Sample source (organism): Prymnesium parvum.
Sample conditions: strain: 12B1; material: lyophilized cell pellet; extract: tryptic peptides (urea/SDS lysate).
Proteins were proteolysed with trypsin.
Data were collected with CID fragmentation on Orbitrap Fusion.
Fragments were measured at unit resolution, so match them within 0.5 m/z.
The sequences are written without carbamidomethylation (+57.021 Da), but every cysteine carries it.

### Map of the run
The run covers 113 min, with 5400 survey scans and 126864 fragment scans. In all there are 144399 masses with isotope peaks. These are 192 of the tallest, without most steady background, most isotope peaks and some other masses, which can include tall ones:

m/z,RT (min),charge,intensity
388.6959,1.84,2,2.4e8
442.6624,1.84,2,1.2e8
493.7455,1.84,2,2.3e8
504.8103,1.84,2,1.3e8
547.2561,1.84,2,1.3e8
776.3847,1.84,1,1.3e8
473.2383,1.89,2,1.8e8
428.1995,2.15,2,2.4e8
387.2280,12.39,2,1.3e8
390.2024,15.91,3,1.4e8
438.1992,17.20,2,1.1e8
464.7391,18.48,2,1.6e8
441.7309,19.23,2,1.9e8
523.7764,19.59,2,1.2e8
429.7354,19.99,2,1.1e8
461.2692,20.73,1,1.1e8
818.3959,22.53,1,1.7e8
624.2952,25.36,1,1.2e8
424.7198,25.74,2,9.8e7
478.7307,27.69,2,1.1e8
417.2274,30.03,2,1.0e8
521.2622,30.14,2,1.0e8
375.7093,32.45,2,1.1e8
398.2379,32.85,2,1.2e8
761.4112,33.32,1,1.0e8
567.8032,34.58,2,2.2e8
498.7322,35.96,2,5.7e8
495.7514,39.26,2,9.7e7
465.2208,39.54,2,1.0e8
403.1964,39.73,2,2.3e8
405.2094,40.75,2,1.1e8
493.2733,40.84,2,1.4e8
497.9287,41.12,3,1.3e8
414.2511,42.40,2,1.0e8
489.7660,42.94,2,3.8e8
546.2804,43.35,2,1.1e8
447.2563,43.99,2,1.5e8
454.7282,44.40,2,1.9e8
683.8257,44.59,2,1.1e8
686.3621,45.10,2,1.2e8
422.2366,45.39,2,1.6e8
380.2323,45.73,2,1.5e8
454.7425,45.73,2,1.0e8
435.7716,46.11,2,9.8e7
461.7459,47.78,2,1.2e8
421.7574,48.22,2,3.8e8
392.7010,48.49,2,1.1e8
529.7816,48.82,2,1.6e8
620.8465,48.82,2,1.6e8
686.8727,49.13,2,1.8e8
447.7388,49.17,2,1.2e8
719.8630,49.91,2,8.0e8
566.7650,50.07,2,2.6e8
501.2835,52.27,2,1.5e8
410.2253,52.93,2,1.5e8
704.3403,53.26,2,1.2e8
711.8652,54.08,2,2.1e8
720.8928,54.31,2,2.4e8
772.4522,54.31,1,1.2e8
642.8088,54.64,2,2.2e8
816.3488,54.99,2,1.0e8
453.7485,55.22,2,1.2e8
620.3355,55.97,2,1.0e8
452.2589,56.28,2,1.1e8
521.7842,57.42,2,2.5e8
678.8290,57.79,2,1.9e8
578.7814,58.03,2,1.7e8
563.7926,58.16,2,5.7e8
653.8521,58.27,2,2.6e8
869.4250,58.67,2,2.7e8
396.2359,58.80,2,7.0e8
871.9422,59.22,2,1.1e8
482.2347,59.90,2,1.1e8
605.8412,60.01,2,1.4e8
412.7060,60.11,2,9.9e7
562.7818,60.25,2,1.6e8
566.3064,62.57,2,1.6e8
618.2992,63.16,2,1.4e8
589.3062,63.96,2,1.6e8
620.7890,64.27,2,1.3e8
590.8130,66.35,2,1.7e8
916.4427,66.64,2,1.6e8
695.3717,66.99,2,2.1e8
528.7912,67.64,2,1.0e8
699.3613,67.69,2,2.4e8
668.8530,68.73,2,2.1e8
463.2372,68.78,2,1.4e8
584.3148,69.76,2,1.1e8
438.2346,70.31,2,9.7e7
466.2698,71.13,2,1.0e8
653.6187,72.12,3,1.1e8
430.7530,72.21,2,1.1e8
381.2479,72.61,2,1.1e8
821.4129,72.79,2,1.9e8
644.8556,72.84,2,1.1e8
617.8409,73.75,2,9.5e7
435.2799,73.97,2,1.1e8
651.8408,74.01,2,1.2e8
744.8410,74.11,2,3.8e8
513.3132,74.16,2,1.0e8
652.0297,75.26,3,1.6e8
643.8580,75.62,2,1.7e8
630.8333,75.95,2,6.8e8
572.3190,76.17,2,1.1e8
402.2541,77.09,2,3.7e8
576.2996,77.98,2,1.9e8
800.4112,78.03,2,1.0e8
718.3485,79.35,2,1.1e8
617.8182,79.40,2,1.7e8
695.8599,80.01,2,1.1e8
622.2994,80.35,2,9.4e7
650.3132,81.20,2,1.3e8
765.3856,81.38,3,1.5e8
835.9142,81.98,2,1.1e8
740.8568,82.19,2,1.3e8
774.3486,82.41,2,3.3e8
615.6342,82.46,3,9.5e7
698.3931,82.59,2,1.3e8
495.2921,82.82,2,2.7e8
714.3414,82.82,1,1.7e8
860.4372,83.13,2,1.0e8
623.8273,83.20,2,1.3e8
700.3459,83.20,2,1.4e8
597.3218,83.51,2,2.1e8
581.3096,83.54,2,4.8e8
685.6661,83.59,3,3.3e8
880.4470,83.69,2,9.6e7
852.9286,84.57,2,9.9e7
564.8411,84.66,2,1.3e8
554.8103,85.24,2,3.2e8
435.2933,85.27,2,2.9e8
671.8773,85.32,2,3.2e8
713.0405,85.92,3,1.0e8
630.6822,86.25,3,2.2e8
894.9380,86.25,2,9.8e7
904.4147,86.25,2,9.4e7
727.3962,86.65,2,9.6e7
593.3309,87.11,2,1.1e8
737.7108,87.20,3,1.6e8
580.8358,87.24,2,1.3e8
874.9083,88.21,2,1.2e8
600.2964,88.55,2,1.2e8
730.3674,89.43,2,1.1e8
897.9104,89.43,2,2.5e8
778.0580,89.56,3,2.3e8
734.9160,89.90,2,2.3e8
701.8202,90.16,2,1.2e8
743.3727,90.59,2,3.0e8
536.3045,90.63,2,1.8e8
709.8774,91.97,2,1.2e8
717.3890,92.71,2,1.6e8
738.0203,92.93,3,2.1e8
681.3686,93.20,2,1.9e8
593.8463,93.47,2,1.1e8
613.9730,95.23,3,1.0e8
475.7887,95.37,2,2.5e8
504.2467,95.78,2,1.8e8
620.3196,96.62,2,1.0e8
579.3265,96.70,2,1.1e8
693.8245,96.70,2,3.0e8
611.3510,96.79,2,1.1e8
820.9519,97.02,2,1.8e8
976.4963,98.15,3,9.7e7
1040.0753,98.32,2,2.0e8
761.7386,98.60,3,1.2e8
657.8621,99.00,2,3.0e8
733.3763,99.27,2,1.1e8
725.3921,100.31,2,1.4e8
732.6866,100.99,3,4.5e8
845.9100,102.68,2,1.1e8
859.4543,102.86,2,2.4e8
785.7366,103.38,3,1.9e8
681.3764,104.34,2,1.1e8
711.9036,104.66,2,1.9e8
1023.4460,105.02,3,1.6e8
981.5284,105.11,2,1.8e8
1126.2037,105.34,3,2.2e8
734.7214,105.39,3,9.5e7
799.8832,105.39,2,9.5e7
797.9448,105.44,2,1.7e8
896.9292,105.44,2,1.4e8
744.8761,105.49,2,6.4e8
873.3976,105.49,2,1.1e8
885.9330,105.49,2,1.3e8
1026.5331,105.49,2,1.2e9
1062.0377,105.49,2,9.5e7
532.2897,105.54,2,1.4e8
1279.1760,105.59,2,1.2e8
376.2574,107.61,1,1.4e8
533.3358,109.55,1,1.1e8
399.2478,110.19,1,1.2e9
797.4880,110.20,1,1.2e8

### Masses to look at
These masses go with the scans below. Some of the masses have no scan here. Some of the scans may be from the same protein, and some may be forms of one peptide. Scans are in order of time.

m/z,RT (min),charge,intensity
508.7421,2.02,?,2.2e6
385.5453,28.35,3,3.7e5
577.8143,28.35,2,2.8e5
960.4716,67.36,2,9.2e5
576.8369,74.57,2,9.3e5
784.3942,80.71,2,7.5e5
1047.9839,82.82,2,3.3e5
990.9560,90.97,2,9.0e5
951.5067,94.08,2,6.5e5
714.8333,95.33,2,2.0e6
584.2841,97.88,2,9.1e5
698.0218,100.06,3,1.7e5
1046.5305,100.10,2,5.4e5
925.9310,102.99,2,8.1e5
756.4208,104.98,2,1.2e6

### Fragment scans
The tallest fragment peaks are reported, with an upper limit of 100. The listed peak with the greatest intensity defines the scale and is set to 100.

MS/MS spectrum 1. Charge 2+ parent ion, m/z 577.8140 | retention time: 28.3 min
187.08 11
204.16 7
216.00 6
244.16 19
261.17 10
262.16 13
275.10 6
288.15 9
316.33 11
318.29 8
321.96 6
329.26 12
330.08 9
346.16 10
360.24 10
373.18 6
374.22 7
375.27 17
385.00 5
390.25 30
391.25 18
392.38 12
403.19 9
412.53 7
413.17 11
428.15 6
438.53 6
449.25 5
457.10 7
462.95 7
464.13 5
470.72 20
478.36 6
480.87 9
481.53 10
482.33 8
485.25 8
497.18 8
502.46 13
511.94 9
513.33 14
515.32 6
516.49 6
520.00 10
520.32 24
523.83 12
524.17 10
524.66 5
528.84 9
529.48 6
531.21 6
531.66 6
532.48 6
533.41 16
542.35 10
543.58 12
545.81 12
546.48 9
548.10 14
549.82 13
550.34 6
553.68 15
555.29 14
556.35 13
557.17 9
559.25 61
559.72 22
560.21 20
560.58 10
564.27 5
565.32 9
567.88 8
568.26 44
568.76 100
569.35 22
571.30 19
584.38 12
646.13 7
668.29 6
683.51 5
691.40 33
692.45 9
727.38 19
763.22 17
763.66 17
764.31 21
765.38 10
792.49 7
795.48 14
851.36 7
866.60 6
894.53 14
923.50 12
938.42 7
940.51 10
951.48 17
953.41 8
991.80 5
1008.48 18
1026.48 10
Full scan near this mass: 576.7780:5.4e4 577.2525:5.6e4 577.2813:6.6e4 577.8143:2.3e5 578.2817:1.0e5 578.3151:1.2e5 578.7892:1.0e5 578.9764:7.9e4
Rank 1: DVNVRPNVGGK (prob. 99%)
Protein: FACT complex subunit (AB1Y20_009890, A0AB34K595)
Peak assignments: y2 (204.16); y3 (261.17); y4 (360.24); y6 (571.30); y7 (727.38); y9 (940.51); y9²⁺ (470.72); y10²⁺ (520.32); b3 (329.26); b4 (428.15); b5 (584.38); b7 (795.48); b8 (894.53); b9 (951.48); b10 (1008.48); y3-NH3 (244.16); a2 or y2-NH3 (187.08); y9-NH3 or a9 (923.50); parent-H2O²⁺ (568.76)

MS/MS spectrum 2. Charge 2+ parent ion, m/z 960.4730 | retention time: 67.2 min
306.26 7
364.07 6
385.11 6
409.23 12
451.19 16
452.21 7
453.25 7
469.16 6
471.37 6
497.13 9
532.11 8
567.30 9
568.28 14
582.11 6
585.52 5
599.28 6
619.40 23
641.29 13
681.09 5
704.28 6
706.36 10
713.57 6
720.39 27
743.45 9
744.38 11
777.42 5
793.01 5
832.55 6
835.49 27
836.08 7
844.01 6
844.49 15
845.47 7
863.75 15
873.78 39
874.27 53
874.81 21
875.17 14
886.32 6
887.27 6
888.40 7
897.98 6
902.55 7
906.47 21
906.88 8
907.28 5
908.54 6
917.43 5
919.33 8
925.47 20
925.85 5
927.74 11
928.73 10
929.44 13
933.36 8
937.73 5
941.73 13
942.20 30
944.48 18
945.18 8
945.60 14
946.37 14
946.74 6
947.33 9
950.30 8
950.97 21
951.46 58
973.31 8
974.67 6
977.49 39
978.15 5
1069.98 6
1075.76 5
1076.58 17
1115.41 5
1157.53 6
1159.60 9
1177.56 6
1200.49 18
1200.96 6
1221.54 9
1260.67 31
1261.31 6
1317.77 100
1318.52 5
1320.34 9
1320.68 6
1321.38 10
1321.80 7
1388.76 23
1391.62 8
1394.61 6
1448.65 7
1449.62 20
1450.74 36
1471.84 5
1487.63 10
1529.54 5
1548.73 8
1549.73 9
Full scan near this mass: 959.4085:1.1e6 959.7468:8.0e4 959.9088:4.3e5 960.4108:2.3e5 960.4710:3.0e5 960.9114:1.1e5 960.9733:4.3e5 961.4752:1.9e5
Rank 1: AGTSNTAGPSVAADTPIAYR (prob. 99%)
Protein: FACT complex subunit (AB1Y20_009890, A0AB34K595)
Peak assignments: y3 (409.23); y5 (619.40); y6 (720.39); y7 (835.49); y8 (906.47); y9 (977.49); y10 (1076.58); y12 (1260.67); y13 (1317.77); y14 (1388.76); b6 (532.11); b10 (844.49); b14 (1200.49); y8-H2O (888.40); y15-H2O (1471.84); b11-H2O (925.47); parent-H2O²⁺ (951.46); b10 iso1 (845.47)

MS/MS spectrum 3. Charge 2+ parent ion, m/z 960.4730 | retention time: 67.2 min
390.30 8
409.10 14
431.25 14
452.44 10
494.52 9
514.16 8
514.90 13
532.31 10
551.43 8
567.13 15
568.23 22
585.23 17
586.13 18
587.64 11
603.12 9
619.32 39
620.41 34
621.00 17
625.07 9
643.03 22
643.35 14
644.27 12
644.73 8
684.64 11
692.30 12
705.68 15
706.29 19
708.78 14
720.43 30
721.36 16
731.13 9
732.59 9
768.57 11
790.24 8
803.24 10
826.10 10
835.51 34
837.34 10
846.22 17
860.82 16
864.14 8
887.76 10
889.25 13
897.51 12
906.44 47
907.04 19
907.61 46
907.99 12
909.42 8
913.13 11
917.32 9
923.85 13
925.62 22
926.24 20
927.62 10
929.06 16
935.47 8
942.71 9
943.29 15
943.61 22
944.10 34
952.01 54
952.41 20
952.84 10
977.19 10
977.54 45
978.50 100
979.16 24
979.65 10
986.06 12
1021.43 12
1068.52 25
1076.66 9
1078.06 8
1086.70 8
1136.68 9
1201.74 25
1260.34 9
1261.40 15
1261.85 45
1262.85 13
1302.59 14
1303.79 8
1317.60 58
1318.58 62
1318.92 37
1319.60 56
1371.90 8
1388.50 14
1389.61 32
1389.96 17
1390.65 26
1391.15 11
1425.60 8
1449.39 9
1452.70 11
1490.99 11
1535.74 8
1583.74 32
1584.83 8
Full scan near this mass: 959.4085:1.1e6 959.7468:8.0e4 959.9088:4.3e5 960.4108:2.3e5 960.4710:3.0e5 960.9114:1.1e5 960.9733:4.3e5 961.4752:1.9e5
The same precursor as scan 2 and at about the same time. Shared peaks include that scan's y3, y5, y6, y7, y8, y9, y10 and y13.
Rank 1: AGTSNTAGPSVAADTPIAYR (prob. 99%)
Protein: FACT complex subunit (AB1Y20_009890, A0AB34K595)
Peak assignments: y3 (409.10); y5 (619.32); y6 (720.43); y7 (835.51); y8 (906.44); y9 (977.54); y10 (1076.66); y13 (1317.60); y17²⁺ (846.22); b5 (431.25); b6 (532.31); b7 (603.12); b11 (943.61); b6-H2O (514.16); b7-H2O (585.23); b7-NH3 (586.13); b8-NH3 (643.35); b13-NH3 (1068.52); y6 iso1 (721.36)

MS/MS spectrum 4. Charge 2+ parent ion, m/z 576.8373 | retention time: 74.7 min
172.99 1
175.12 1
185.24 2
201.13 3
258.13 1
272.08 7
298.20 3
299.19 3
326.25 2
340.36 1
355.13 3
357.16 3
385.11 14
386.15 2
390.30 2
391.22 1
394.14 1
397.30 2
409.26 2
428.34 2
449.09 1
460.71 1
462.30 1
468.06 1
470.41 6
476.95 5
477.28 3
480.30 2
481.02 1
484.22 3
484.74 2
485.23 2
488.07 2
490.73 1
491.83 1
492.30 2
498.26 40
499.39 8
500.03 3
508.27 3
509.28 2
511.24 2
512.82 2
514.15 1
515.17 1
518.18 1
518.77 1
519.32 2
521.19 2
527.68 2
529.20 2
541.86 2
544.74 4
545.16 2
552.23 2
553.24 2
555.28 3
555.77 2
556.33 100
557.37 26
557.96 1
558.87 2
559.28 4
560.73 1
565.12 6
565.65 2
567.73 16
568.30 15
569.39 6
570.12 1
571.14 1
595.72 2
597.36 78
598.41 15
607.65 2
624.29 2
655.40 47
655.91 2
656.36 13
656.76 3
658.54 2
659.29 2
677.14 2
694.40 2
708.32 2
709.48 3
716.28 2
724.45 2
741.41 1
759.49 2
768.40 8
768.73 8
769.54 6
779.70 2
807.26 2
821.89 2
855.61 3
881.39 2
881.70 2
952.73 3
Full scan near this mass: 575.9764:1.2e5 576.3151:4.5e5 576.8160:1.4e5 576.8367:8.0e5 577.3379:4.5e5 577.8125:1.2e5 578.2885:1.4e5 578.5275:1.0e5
Rank 1: AEALLVPINGR (prob. 99%)
Protein: FACT complex subunit (AB1Y20_009890, A0AB34K595)
Peak assignments: y5 (556.33); y6 (655.40); y7 (768.40); y8 (881.70); y9 (952.73); y9²⁺ (476.95); b2 (201.13); b3 (272.08); b4 (385.11); b5 (498.26); b6 (597.36); b5-H2O (480.30); a4 (357.16); parent-H2O²⁺ (567.73); b4 iso1 (386.15); b5 iso1 (499.39); y5 iso1 (557.37); b6 iso1 (598.41)

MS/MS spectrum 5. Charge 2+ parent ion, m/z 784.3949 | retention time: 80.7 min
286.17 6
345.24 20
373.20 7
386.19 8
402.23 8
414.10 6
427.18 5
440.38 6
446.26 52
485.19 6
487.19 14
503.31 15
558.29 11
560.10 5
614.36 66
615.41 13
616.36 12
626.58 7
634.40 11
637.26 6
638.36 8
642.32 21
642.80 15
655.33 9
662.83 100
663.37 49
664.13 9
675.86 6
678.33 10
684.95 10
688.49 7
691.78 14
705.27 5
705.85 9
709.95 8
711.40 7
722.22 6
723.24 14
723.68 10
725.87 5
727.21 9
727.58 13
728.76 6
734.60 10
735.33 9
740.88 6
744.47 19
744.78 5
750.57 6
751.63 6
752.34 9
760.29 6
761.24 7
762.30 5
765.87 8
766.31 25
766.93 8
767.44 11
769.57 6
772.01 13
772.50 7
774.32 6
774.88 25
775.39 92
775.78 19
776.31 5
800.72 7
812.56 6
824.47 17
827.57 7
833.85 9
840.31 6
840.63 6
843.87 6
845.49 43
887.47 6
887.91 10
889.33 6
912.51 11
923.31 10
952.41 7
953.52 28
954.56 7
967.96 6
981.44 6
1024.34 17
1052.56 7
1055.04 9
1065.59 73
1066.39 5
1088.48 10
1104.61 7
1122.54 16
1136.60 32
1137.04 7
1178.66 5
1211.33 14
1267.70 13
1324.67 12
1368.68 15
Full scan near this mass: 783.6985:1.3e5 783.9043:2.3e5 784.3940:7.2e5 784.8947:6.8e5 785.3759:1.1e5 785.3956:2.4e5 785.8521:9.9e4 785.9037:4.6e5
Rank 1: AQTMAGYTQAVTGLR (prob. 99%)
Protein: ceramidase (AB1Y20_011492, A0AB34IHK8)
Peak assignments: y3 (345.24); y4 (446.26); y6 (616.36); y7 (744.47); y8 (845.49); y10 (1065.59); y11 (1136.60); y12 (1267.70); y12²⁺ (634.40); y13 (1368.68); y13²⁺ (684.95); b5 (503.31); b7 (723.24); b8 (824.47); b9 (952.41); b11 (1122.54); y8-H2O (827.57); b4-H2O (414.10); b5-H2O (485.19); b7-H2O (705.27); b11-H2O (1104.61); parent-H2O²⁺ (775.39)

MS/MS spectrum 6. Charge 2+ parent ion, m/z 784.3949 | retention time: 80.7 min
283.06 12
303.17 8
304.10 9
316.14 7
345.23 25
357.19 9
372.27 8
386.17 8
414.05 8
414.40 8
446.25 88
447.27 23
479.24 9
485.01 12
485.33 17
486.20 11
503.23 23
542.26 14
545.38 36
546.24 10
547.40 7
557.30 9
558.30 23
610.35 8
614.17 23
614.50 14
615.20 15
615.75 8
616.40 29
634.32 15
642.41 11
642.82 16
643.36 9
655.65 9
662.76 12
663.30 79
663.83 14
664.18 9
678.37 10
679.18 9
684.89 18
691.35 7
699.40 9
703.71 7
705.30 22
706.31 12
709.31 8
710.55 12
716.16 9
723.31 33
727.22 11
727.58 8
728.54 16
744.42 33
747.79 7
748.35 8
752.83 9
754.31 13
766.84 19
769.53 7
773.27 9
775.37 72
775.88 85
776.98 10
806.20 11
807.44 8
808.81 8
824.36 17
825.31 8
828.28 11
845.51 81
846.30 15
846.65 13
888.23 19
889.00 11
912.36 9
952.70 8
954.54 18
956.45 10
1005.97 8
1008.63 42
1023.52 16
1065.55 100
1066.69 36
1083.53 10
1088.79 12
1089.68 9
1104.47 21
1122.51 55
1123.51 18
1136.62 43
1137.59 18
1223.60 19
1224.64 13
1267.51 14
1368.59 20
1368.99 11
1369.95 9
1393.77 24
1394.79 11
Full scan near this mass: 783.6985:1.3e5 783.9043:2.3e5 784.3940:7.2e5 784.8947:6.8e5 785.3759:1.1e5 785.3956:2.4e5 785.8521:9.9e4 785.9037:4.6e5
The same precursor as scan 5 and at about the same time. Recurring here: that scan's y7, y8, y10, y11, y12, y12²⁺, y13 and y13²⁺.
Rank 1: AQTMAGYTQAVTGLR (prob. 99%)
Protein: ceramidase (AB1Y20_011492, A0AB34IHK8)
Peak assignments: y3 (345.23); y4 (446.25); y5 (545.38); y6 (616.40); y7 (744.42); y8 (845.51); y9 (1008.63); y10 (1065.55); y11 (1136.62); y12 (1267.51); y12²⁺ (634.32); y13 (1368.59); y13²⁺ (684.89); b5 (503.23); b7 (723.31); b8 (824.36); b10 (1023.52); b11 (1122.51); b12 (1223.60); b14 (1393.77); b3-H2O (283.06); b6-H2O (542.26); b7-H2O (705.30); b11-H2O (1104.47); parent-H2O²⁺ (775.88); y4 iso1 (447.27); y5 iso1 (546.24); b8 iso1 (825.31); y10 iso1 (1066.69); b11 iso1 (1123.51); y11 iso1 (1137.59); b12 iso1 (1224.64); b14 iso1 (1394.79)

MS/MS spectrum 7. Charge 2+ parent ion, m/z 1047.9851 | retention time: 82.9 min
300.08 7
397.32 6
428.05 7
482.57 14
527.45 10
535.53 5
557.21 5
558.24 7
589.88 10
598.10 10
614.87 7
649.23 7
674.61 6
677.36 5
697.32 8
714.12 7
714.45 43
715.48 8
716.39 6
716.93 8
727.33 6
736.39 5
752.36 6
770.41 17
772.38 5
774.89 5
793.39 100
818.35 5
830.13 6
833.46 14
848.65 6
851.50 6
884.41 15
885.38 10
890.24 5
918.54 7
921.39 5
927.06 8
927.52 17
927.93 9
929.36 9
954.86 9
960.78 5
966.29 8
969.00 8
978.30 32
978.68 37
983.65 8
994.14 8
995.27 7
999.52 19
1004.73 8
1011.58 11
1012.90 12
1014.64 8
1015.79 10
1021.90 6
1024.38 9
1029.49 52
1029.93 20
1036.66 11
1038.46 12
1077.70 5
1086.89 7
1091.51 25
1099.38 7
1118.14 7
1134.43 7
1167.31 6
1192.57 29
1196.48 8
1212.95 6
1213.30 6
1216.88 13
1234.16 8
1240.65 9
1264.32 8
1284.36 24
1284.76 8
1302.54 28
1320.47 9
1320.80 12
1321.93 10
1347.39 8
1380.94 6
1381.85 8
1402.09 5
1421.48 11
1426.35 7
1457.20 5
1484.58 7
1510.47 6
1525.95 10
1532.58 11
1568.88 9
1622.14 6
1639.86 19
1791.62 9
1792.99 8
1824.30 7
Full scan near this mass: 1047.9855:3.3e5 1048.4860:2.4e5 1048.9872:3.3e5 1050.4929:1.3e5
Rank 1: SPDGVAFTQTLGQPNYDER (prob. 95%)
Protein: ceramidase (AB1Y20_011492, A0AB34IHK8)
Peak assignments: y6 (793.39); y7 (921.39); y8 (978.68); y9 (1091.51); y10 (1192.57); y11 (1320.80); y12 (1421.48); y13 (1568.88); y14 (1639.86); b3 (300.08); b6 (527.45); b17 (1791.62); b13-H2O (1284.76); b13 or y11-H2O (1302.54); y11 iso1 (1321.93)

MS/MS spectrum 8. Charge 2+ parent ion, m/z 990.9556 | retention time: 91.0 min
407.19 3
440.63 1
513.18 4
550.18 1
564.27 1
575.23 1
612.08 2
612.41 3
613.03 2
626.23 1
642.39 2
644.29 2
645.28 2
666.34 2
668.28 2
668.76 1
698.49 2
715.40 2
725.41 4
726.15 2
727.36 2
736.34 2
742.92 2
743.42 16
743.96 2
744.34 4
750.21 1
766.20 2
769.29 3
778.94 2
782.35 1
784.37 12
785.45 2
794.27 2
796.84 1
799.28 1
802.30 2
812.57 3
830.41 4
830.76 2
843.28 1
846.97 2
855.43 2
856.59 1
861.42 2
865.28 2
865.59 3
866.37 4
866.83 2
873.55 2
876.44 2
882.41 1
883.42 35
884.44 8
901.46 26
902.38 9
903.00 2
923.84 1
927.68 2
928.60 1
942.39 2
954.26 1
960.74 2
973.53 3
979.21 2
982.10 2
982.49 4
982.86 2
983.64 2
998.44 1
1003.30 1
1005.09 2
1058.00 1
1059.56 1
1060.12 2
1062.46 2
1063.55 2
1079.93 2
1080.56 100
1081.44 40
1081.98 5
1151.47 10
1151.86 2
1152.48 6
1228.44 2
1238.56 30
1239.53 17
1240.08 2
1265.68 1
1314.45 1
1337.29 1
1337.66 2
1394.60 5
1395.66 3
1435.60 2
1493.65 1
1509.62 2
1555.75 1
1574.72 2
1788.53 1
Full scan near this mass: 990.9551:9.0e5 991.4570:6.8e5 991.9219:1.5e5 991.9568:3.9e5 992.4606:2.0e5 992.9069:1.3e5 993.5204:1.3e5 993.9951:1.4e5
Rank 1: TAAEVDGVSAPPSMNFMTR (prob. 99%)
Protein: Uncharacterized protein (AB1Y20_021786, A0AB34JL80)
Peak assignments: y3 (407.19); y5 (668.28); y9 (1080.56); y10 (1151.47); y11 (1238.56); y13 (1394.60); y14 (1509.62); b7 (644.29); b8 (743.42); b9 (830.41); b10 (901.46); b16 (1574.72); y9-H2O (1062.46); b8-H2O (725.41); b10-H2O (883.42); a8 (715.40); a10 (873.55); b10 iso1 (902.38); y9 iso1 (1081.44); y11 iso1 (1239.53); y13 iso1 (1395.66)

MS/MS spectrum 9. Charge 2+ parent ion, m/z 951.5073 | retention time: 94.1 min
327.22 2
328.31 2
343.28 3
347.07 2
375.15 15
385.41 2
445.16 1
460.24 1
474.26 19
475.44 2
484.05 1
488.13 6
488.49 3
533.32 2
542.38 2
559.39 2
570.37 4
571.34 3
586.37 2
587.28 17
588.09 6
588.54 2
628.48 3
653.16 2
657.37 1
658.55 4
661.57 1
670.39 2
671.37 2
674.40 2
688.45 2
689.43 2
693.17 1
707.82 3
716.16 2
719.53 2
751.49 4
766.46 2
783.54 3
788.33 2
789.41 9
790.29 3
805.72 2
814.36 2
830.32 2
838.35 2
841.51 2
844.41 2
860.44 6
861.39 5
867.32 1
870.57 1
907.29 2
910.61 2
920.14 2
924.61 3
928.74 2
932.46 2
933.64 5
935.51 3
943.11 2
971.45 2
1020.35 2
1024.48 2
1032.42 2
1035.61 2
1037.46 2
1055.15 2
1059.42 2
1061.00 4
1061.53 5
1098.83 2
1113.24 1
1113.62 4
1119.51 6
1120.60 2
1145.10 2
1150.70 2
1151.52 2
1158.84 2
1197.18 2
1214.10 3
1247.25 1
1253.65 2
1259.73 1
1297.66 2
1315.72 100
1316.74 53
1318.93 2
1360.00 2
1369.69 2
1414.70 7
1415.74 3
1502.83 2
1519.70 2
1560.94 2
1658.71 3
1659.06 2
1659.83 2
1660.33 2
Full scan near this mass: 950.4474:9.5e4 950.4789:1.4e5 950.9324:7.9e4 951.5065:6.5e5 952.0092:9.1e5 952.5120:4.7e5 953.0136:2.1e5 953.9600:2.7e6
Rank 1: INFIVPVSTAASAQQMPK (prob. 99%)
Protein: FACT complex subunit (AB1Y20_009890, A0AB34K595)
Peak assignments: y7 (789.41); y8 (860.44); y11 (1119.51); y13 (1315.72); y13²⁺ (658.55); y14 (1414.70); y14²⁺ (707.82); b4 (488.13); b5 (587.28); b7 (783.54); b9 (971.45); b11 (1113.62); b16 (1658.71); b5-NH3 (570.37); b7-NH3 (766.46); b13-H2O (1253.65); a5 (559.39); y3 or b3 (375.15); b5 iso1 (588.09); y7 iso1 (790.29); y11 iso1 (1120.60); y13 iso1 (1316.74); y14 iso1 (1415.74)

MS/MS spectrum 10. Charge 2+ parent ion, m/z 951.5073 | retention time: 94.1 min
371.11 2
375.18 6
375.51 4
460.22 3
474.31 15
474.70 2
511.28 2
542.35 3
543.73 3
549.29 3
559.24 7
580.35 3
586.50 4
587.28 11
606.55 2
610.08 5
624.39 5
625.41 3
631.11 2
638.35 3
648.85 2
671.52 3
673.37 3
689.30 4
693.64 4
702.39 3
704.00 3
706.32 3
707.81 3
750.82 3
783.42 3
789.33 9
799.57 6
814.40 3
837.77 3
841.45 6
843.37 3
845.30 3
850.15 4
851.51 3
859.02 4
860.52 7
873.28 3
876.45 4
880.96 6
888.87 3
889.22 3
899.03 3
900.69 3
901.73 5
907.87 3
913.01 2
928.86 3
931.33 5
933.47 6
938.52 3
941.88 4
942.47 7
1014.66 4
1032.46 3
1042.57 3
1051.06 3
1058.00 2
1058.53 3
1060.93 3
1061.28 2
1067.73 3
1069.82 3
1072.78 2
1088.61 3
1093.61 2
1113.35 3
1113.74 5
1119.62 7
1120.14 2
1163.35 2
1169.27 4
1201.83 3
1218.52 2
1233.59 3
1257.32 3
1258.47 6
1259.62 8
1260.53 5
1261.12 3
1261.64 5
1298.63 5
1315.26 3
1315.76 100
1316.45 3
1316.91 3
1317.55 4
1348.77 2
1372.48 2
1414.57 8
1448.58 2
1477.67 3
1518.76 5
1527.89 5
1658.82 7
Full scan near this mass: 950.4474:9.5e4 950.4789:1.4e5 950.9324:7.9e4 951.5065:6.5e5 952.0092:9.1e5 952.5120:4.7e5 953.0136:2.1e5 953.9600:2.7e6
Same precursor as scan 9 and at about the same time. Recurring here: that scan's b7, b11, b16, y7, y8, y11, y13 and y14.
Rank 1: INFIVPVSTAASAQQMPK (prob. 99%)
Protein: FACT complex subunit (AB1Y20_009890, A0AB34K595)
Peak assignments: y6 (702.39); y7 (789.33); y8 (860.52); y10 (1032.46); y11 (1119.62); y12 (1218.52); y13 (1315.76); y14 (1414.57); b5 (587.28); b7 (783.42); b10 (1042.57); b11 (1113.74); b16 (1658.82); y8-NH3 (843.37); y13-NH3 (1298.63); a4 (460.22); a5 (559.24)

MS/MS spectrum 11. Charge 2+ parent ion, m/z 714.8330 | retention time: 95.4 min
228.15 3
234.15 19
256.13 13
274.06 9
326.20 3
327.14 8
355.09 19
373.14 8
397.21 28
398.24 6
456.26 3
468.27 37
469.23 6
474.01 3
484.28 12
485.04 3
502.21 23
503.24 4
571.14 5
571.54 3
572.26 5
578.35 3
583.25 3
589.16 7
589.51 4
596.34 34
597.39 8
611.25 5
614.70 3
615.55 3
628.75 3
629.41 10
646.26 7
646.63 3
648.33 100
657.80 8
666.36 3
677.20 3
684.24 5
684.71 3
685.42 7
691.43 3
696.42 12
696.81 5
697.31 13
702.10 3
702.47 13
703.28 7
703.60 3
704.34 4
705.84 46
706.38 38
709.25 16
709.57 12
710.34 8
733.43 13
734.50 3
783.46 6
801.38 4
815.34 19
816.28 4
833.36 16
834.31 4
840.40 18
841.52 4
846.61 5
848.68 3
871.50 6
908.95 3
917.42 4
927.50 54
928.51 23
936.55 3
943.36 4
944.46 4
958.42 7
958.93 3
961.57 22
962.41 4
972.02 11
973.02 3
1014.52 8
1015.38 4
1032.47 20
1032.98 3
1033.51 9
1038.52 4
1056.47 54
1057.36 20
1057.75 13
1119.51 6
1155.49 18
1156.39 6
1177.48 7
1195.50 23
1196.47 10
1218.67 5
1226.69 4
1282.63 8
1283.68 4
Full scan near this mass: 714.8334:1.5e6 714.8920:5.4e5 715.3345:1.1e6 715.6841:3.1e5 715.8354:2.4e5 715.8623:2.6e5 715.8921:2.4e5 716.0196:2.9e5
Rank 1: DGTVESMLQAYSK (prob. 99%)
Protein: Uncharacterized protein (AB1Y20_021786, A0AB34JL80)
Peak assignments: y2 (234.15); y3 (397.21); y4 (468.27); y5 (596.34); y6 (709.25); y7 (840.40); y8 (927.50); y9 (1056.47); y10 (1155.49); y12²⁺ (657.80); b3 (274.06); b4 (373.14); b5 (502.21); b6 (589.16); b8 (833.36); b9 (961.57); b10 (1032.47); b11 (1195.50); b12 (1282.63); y6-H2O (691.43); y9-H2O (1038.52); y12-H2O²⁺ (648.33); b3-H2O (256.13); b5-H2O (484.28); b6-H2O (571.14); b8-H2O (815.34); b9-H2O (943.36); b10-H2O (1014.52); b11-H2O (1177.48); b4-H2O or y6²⁺ (355.09); parent-H2O²⁺ (705.84); y3 iso1 (398.24); y4 iso1 (469.23); b5 iso1 (503.24); y5 iso1 (597.39); b8-H2O iso1 (816.28); b8 iso1 (834.31); y7 iso1 (841.52); y8 iso1 (928.51); b9 iso1 (962.41); y9 iso1 (1057.36); y10 iso1 (1156.39); b11 iso1 (1196.47); b12 iso1 (1283.68)

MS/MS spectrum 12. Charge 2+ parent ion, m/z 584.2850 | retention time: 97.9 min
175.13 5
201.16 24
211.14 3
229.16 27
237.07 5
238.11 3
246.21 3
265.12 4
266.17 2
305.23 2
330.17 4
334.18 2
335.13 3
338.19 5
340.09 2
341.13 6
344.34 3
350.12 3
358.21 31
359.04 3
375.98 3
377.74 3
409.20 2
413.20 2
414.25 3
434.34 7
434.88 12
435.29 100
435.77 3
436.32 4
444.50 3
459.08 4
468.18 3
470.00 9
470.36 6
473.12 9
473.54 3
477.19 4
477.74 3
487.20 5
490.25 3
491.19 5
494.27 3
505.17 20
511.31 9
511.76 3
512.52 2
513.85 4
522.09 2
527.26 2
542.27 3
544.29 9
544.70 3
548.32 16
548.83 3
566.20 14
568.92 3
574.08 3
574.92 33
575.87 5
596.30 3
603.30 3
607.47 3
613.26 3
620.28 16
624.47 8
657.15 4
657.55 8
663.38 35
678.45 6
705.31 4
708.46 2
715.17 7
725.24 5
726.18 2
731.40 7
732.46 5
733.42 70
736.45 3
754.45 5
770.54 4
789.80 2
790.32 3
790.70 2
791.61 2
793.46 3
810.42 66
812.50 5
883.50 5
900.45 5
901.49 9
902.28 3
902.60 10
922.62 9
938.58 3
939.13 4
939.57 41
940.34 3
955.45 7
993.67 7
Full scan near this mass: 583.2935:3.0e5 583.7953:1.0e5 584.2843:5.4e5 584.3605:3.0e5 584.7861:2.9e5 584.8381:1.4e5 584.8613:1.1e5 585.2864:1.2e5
Rank 1: DLEFDIPYR (prob. 99%)
Protein: FACT complex subunit (AB1Y20_009890, A0AB34K595)
Peak assignments: y1 (175.13); y2 (338.19); y3 (435.29); y4 (548.32); y5 (663.38); y6 (810.42); y7 (939.57); b2 (229.16); b3 (358.21); b4 (505.17); b5 (620.28); b6 (733.42); y6-NH3 (793.46); b2-H2O (211.14); b3-H2O (340.09); b7-H2O (812.50); a2 (201.16); a3 (330.17); parent-H2O²⁺ (574.92); b3 iso1 (359.04)

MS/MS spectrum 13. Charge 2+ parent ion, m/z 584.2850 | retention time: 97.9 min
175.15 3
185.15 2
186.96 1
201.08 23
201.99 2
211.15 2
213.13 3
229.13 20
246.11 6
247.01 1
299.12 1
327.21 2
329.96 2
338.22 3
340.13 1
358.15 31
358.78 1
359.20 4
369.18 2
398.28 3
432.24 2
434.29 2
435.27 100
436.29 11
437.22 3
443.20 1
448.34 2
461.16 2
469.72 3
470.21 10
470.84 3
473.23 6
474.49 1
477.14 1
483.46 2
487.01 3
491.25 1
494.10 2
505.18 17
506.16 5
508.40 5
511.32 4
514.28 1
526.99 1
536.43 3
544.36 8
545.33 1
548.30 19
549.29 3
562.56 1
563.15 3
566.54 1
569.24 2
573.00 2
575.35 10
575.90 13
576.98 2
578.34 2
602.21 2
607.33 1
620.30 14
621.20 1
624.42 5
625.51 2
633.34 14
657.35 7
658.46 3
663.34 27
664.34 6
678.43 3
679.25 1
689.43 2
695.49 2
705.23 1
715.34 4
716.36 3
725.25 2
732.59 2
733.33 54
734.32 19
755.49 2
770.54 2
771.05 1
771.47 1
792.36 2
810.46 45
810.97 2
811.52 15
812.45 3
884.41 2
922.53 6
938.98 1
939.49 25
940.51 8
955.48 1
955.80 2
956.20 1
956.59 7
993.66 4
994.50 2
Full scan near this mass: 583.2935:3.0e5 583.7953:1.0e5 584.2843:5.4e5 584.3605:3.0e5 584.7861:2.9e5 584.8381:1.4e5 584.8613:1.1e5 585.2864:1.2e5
The same precursor as scan 12 and at about the same time. Recurring here: scan 12's b6, y1, y2, y3, y4, y5, y6 and y7.
Rank 1: DLEFDIPYR (prob. 99%)
Protein: FACT complex subunit (AB1Y20_009890, A0AB34K595)
Peak assignments: y1 (175.15); y2 (338.22); y3 (435.27); y4 (548.30); y5 (663.34); y6 (810.46); y7 (939.49); y7²⁺ (470.21); b2 (229.13); b3 (358.15); b4 (505.18); b5 (620.30); b6 (733.33); y7-NH3 (922.53); b5-H2O (602.21); b6-H2O (715.34); a2 (201.08); parent-H2O²⁺ (575.35); y3 iso1 (436.29); b4 iso1 (506.16); y4 iso1 (549.29); b5 iso1 (621.20); y5 iso1 (664.34); b6 iso1 (734.32); y7 iso1 (940.51)

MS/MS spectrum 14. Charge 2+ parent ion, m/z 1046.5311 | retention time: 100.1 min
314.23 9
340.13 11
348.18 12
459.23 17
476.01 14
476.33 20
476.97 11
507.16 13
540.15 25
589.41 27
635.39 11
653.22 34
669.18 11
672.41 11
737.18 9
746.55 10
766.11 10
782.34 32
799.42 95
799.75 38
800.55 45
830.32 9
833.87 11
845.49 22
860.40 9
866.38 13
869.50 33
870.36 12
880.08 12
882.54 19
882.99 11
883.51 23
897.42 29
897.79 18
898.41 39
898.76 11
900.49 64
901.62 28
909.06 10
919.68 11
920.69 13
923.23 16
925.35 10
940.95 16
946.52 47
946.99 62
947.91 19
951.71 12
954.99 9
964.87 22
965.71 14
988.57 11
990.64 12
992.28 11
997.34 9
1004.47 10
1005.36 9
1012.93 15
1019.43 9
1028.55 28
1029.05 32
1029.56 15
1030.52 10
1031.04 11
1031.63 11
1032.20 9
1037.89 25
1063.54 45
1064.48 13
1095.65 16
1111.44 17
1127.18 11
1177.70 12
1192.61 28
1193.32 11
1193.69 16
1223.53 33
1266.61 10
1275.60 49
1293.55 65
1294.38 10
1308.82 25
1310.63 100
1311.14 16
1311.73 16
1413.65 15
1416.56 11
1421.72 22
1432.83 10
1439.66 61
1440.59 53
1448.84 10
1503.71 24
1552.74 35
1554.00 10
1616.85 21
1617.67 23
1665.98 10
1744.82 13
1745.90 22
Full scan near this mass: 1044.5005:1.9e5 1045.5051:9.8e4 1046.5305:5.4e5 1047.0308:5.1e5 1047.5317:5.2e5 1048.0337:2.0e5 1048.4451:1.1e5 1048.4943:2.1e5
Rank 1: LSPELLESCYTPIIQSGGK (prob. 99%)
Protein: FACT complex subunit (AB1Y20_009890, A0AB34K595)
Peak assignments: y4 (348.18); y5 (476.33); y6 (589.41); y8 (799.42); y9 (900.49); y10 (1063.54); y11 (1223.53); y12 (1310.63); y13 (1439.66); y14 (1552.74); y16²⁺ (898.41); y17²⁺ (946.52); b5 (540.15); b6 (653.22); b7 (782.34); b8 (869.50); b10 (1192.61); b11 (1293.55); b13 (1503.71); b14 (1616.85); b15 (1744.82); y5-NH3 (459.23); y9-NH3 (883.51); b6-H2O (635.39); b11-H2O (1275.60); b8 iso1 (870.36); y9 iso1 (901.62); y10 iso1 (1064.48); b11 iso1 (1294.38); y13 iso1 (1440.59); b14 iso1 (1617.67)

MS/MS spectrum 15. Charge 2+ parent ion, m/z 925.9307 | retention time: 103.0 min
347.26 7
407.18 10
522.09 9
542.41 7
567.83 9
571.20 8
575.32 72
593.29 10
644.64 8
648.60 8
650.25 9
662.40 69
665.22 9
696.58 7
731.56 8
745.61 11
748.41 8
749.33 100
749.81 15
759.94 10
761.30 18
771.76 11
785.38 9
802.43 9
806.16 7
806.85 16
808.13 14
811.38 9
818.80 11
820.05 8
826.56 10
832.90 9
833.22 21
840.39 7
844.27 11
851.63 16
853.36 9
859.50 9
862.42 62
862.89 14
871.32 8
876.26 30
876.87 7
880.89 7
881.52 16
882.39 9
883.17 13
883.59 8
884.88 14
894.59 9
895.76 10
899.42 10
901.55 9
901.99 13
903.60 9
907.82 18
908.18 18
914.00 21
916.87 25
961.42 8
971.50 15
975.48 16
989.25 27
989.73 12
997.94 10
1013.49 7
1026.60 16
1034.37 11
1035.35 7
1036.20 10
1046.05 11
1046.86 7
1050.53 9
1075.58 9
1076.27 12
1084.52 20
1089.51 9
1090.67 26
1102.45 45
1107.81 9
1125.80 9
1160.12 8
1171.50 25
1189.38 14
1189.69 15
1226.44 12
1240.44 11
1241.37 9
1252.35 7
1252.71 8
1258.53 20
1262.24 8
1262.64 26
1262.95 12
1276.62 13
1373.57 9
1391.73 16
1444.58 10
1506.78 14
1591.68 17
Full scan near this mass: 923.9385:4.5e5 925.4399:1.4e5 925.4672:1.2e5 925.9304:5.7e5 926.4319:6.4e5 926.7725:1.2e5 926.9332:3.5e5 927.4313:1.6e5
Rank 1: DAASDEGDDLLSSPAFLK (prob. 99%)
Protein: GrpE protein homolog (AB1Y20_000570, A0AB34K8Q6)
Peak assignments: y3 (407.18); y5 (575.32); y6 (662.40); y7 (749.33); y8 (862.42); y9 (975.48); y10 (1090.67); y12 (1262.64); y13 (1391.73); y13²⁺ (696.58); y14 (1506.78); y16²⁺ (832.90); b8 (761.30); b9 (876.26); b10 (989.25); b11 (1102.45); b12 (1189.38); b13 (1276.62); b14 (1373.57); b15 (1444.58); b16 (1591.68); b6-H2O (571.20); b11-H2O (1084.52); b12-H2O (1171.50); b13-H2O (1258.53); parent-H2O²⁺ (916.87)

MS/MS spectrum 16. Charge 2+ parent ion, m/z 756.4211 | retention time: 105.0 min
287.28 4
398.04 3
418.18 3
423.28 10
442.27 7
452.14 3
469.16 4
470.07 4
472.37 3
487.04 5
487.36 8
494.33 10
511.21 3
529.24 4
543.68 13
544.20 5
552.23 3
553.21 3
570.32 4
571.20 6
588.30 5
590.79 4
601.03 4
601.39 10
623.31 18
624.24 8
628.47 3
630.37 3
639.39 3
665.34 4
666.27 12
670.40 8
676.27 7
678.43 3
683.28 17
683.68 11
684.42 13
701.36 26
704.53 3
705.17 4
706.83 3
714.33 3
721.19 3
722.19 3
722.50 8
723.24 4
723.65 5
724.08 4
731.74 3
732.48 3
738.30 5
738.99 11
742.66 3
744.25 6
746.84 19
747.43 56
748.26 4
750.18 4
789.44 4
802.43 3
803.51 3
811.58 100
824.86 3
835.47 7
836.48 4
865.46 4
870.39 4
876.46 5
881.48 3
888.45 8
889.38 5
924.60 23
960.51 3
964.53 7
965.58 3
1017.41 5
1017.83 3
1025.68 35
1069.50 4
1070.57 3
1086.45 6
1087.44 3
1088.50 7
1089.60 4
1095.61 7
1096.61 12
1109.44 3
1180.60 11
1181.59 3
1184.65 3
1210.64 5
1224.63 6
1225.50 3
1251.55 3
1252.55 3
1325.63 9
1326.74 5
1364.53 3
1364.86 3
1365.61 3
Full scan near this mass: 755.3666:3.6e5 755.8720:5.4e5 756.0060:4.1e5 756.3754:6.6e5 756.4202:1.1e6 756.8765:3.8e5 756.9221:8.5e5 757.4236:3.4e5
Rank 1: TAENATLPLELLAR (prob. 99%)
Protein: FACT complex subunit (AB1Y20_009890, A0AB34K595)
Peak assignments: y4 (472.37); y5 (601.39); y7 (811.58); y8 (924.60); y9 (1025.68); y10 (1096.61); y11 (1210.64); y12²⁺ (670.40); b5 (487.36); b6 (588.30); b7 (701.36); b5-H2O (469.16); b6-H2O (570.32); b6-NH3 (571.20); b7-H2O (683.28); parent-H2O²⁺ (747.43)

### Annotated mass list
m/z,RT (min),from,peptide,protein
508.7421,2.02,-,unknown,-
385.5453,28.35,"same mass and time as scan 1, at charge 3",DVNVRPNVGGK,FACT complex subunit (A0AB34K595)
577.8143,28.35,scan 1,DVNVRPNVGGK,FACT complex subunit (A0AB34K595)
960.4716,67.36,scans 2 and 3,AGTSNTAGPSVAADTPIAYR,FACT complex subunit (A0AB34K595)
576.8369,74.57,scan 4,AEALLVPINGR,FACT complex subunit (A0AB34K595)
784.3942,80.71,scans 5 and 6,AQTMAGYTQAVTGLR,ceramidase (A0AB34IHK8)
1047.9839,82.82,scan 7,SPDGVAFTQTLGQPNYDER,ceramidase (A0AB34IHK8)
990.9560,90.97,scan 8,TAAEVDGVSAPPSMNFMTR,Uncharacterized protein (A0AB34JL80)
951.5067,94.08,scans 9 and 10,INFIVPVSTAASAQQMPK,FACT complex subunit (A0AB34K595)
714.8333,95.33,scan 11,DGTVESMLQAYSK,Uncharacterized protein (A0AB34JL80)
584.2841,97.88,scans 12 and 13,DLEFDIPYR,FACT complex subunit (A0AB34K595)
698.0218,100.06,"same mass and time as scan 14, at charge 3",LSPELLESCYTPIIQSGGK,FACT complex subunit (A0AB34K595)
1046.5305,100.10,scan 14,LSPELLESCYTPIIQSGGK,FACT complex subunit (A0AB34K595)
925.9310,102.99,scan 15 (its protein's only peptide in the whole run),DAASDEGDDLLSSPAFLK,GrpE protein homolog (A0AB34K8Q6) (rests on one peptide)
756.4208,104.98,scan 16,TAENATLPLELLAR,FACT complex subunit (A0AB34K595)

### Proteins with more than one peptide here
- Scans 1, 2, 3, 4, 9, 10, 12, 13, 14 and 16: 7 peptides of FACT complex subunit (AB1Y20_009890, A0AB34K595). These scans cover residues 95-108, 234-252, 495-514, 534-544, 569-586, 654-664 and 784-792 of its 1071 residues.
- Scans 5, 6 and 7: 2 peptides of ceramidase (AB1Y20_011492, A0AB34IHK8). These scans cover residues 225-239 and 320-338 of its 424 residues.
- Scans 8 and 11: 2 peptides of Uncharacterized protein (AB1Y20_021786, A0AB34JL80). These scans cover residues 20-38 and 104-116 of its 116 residues.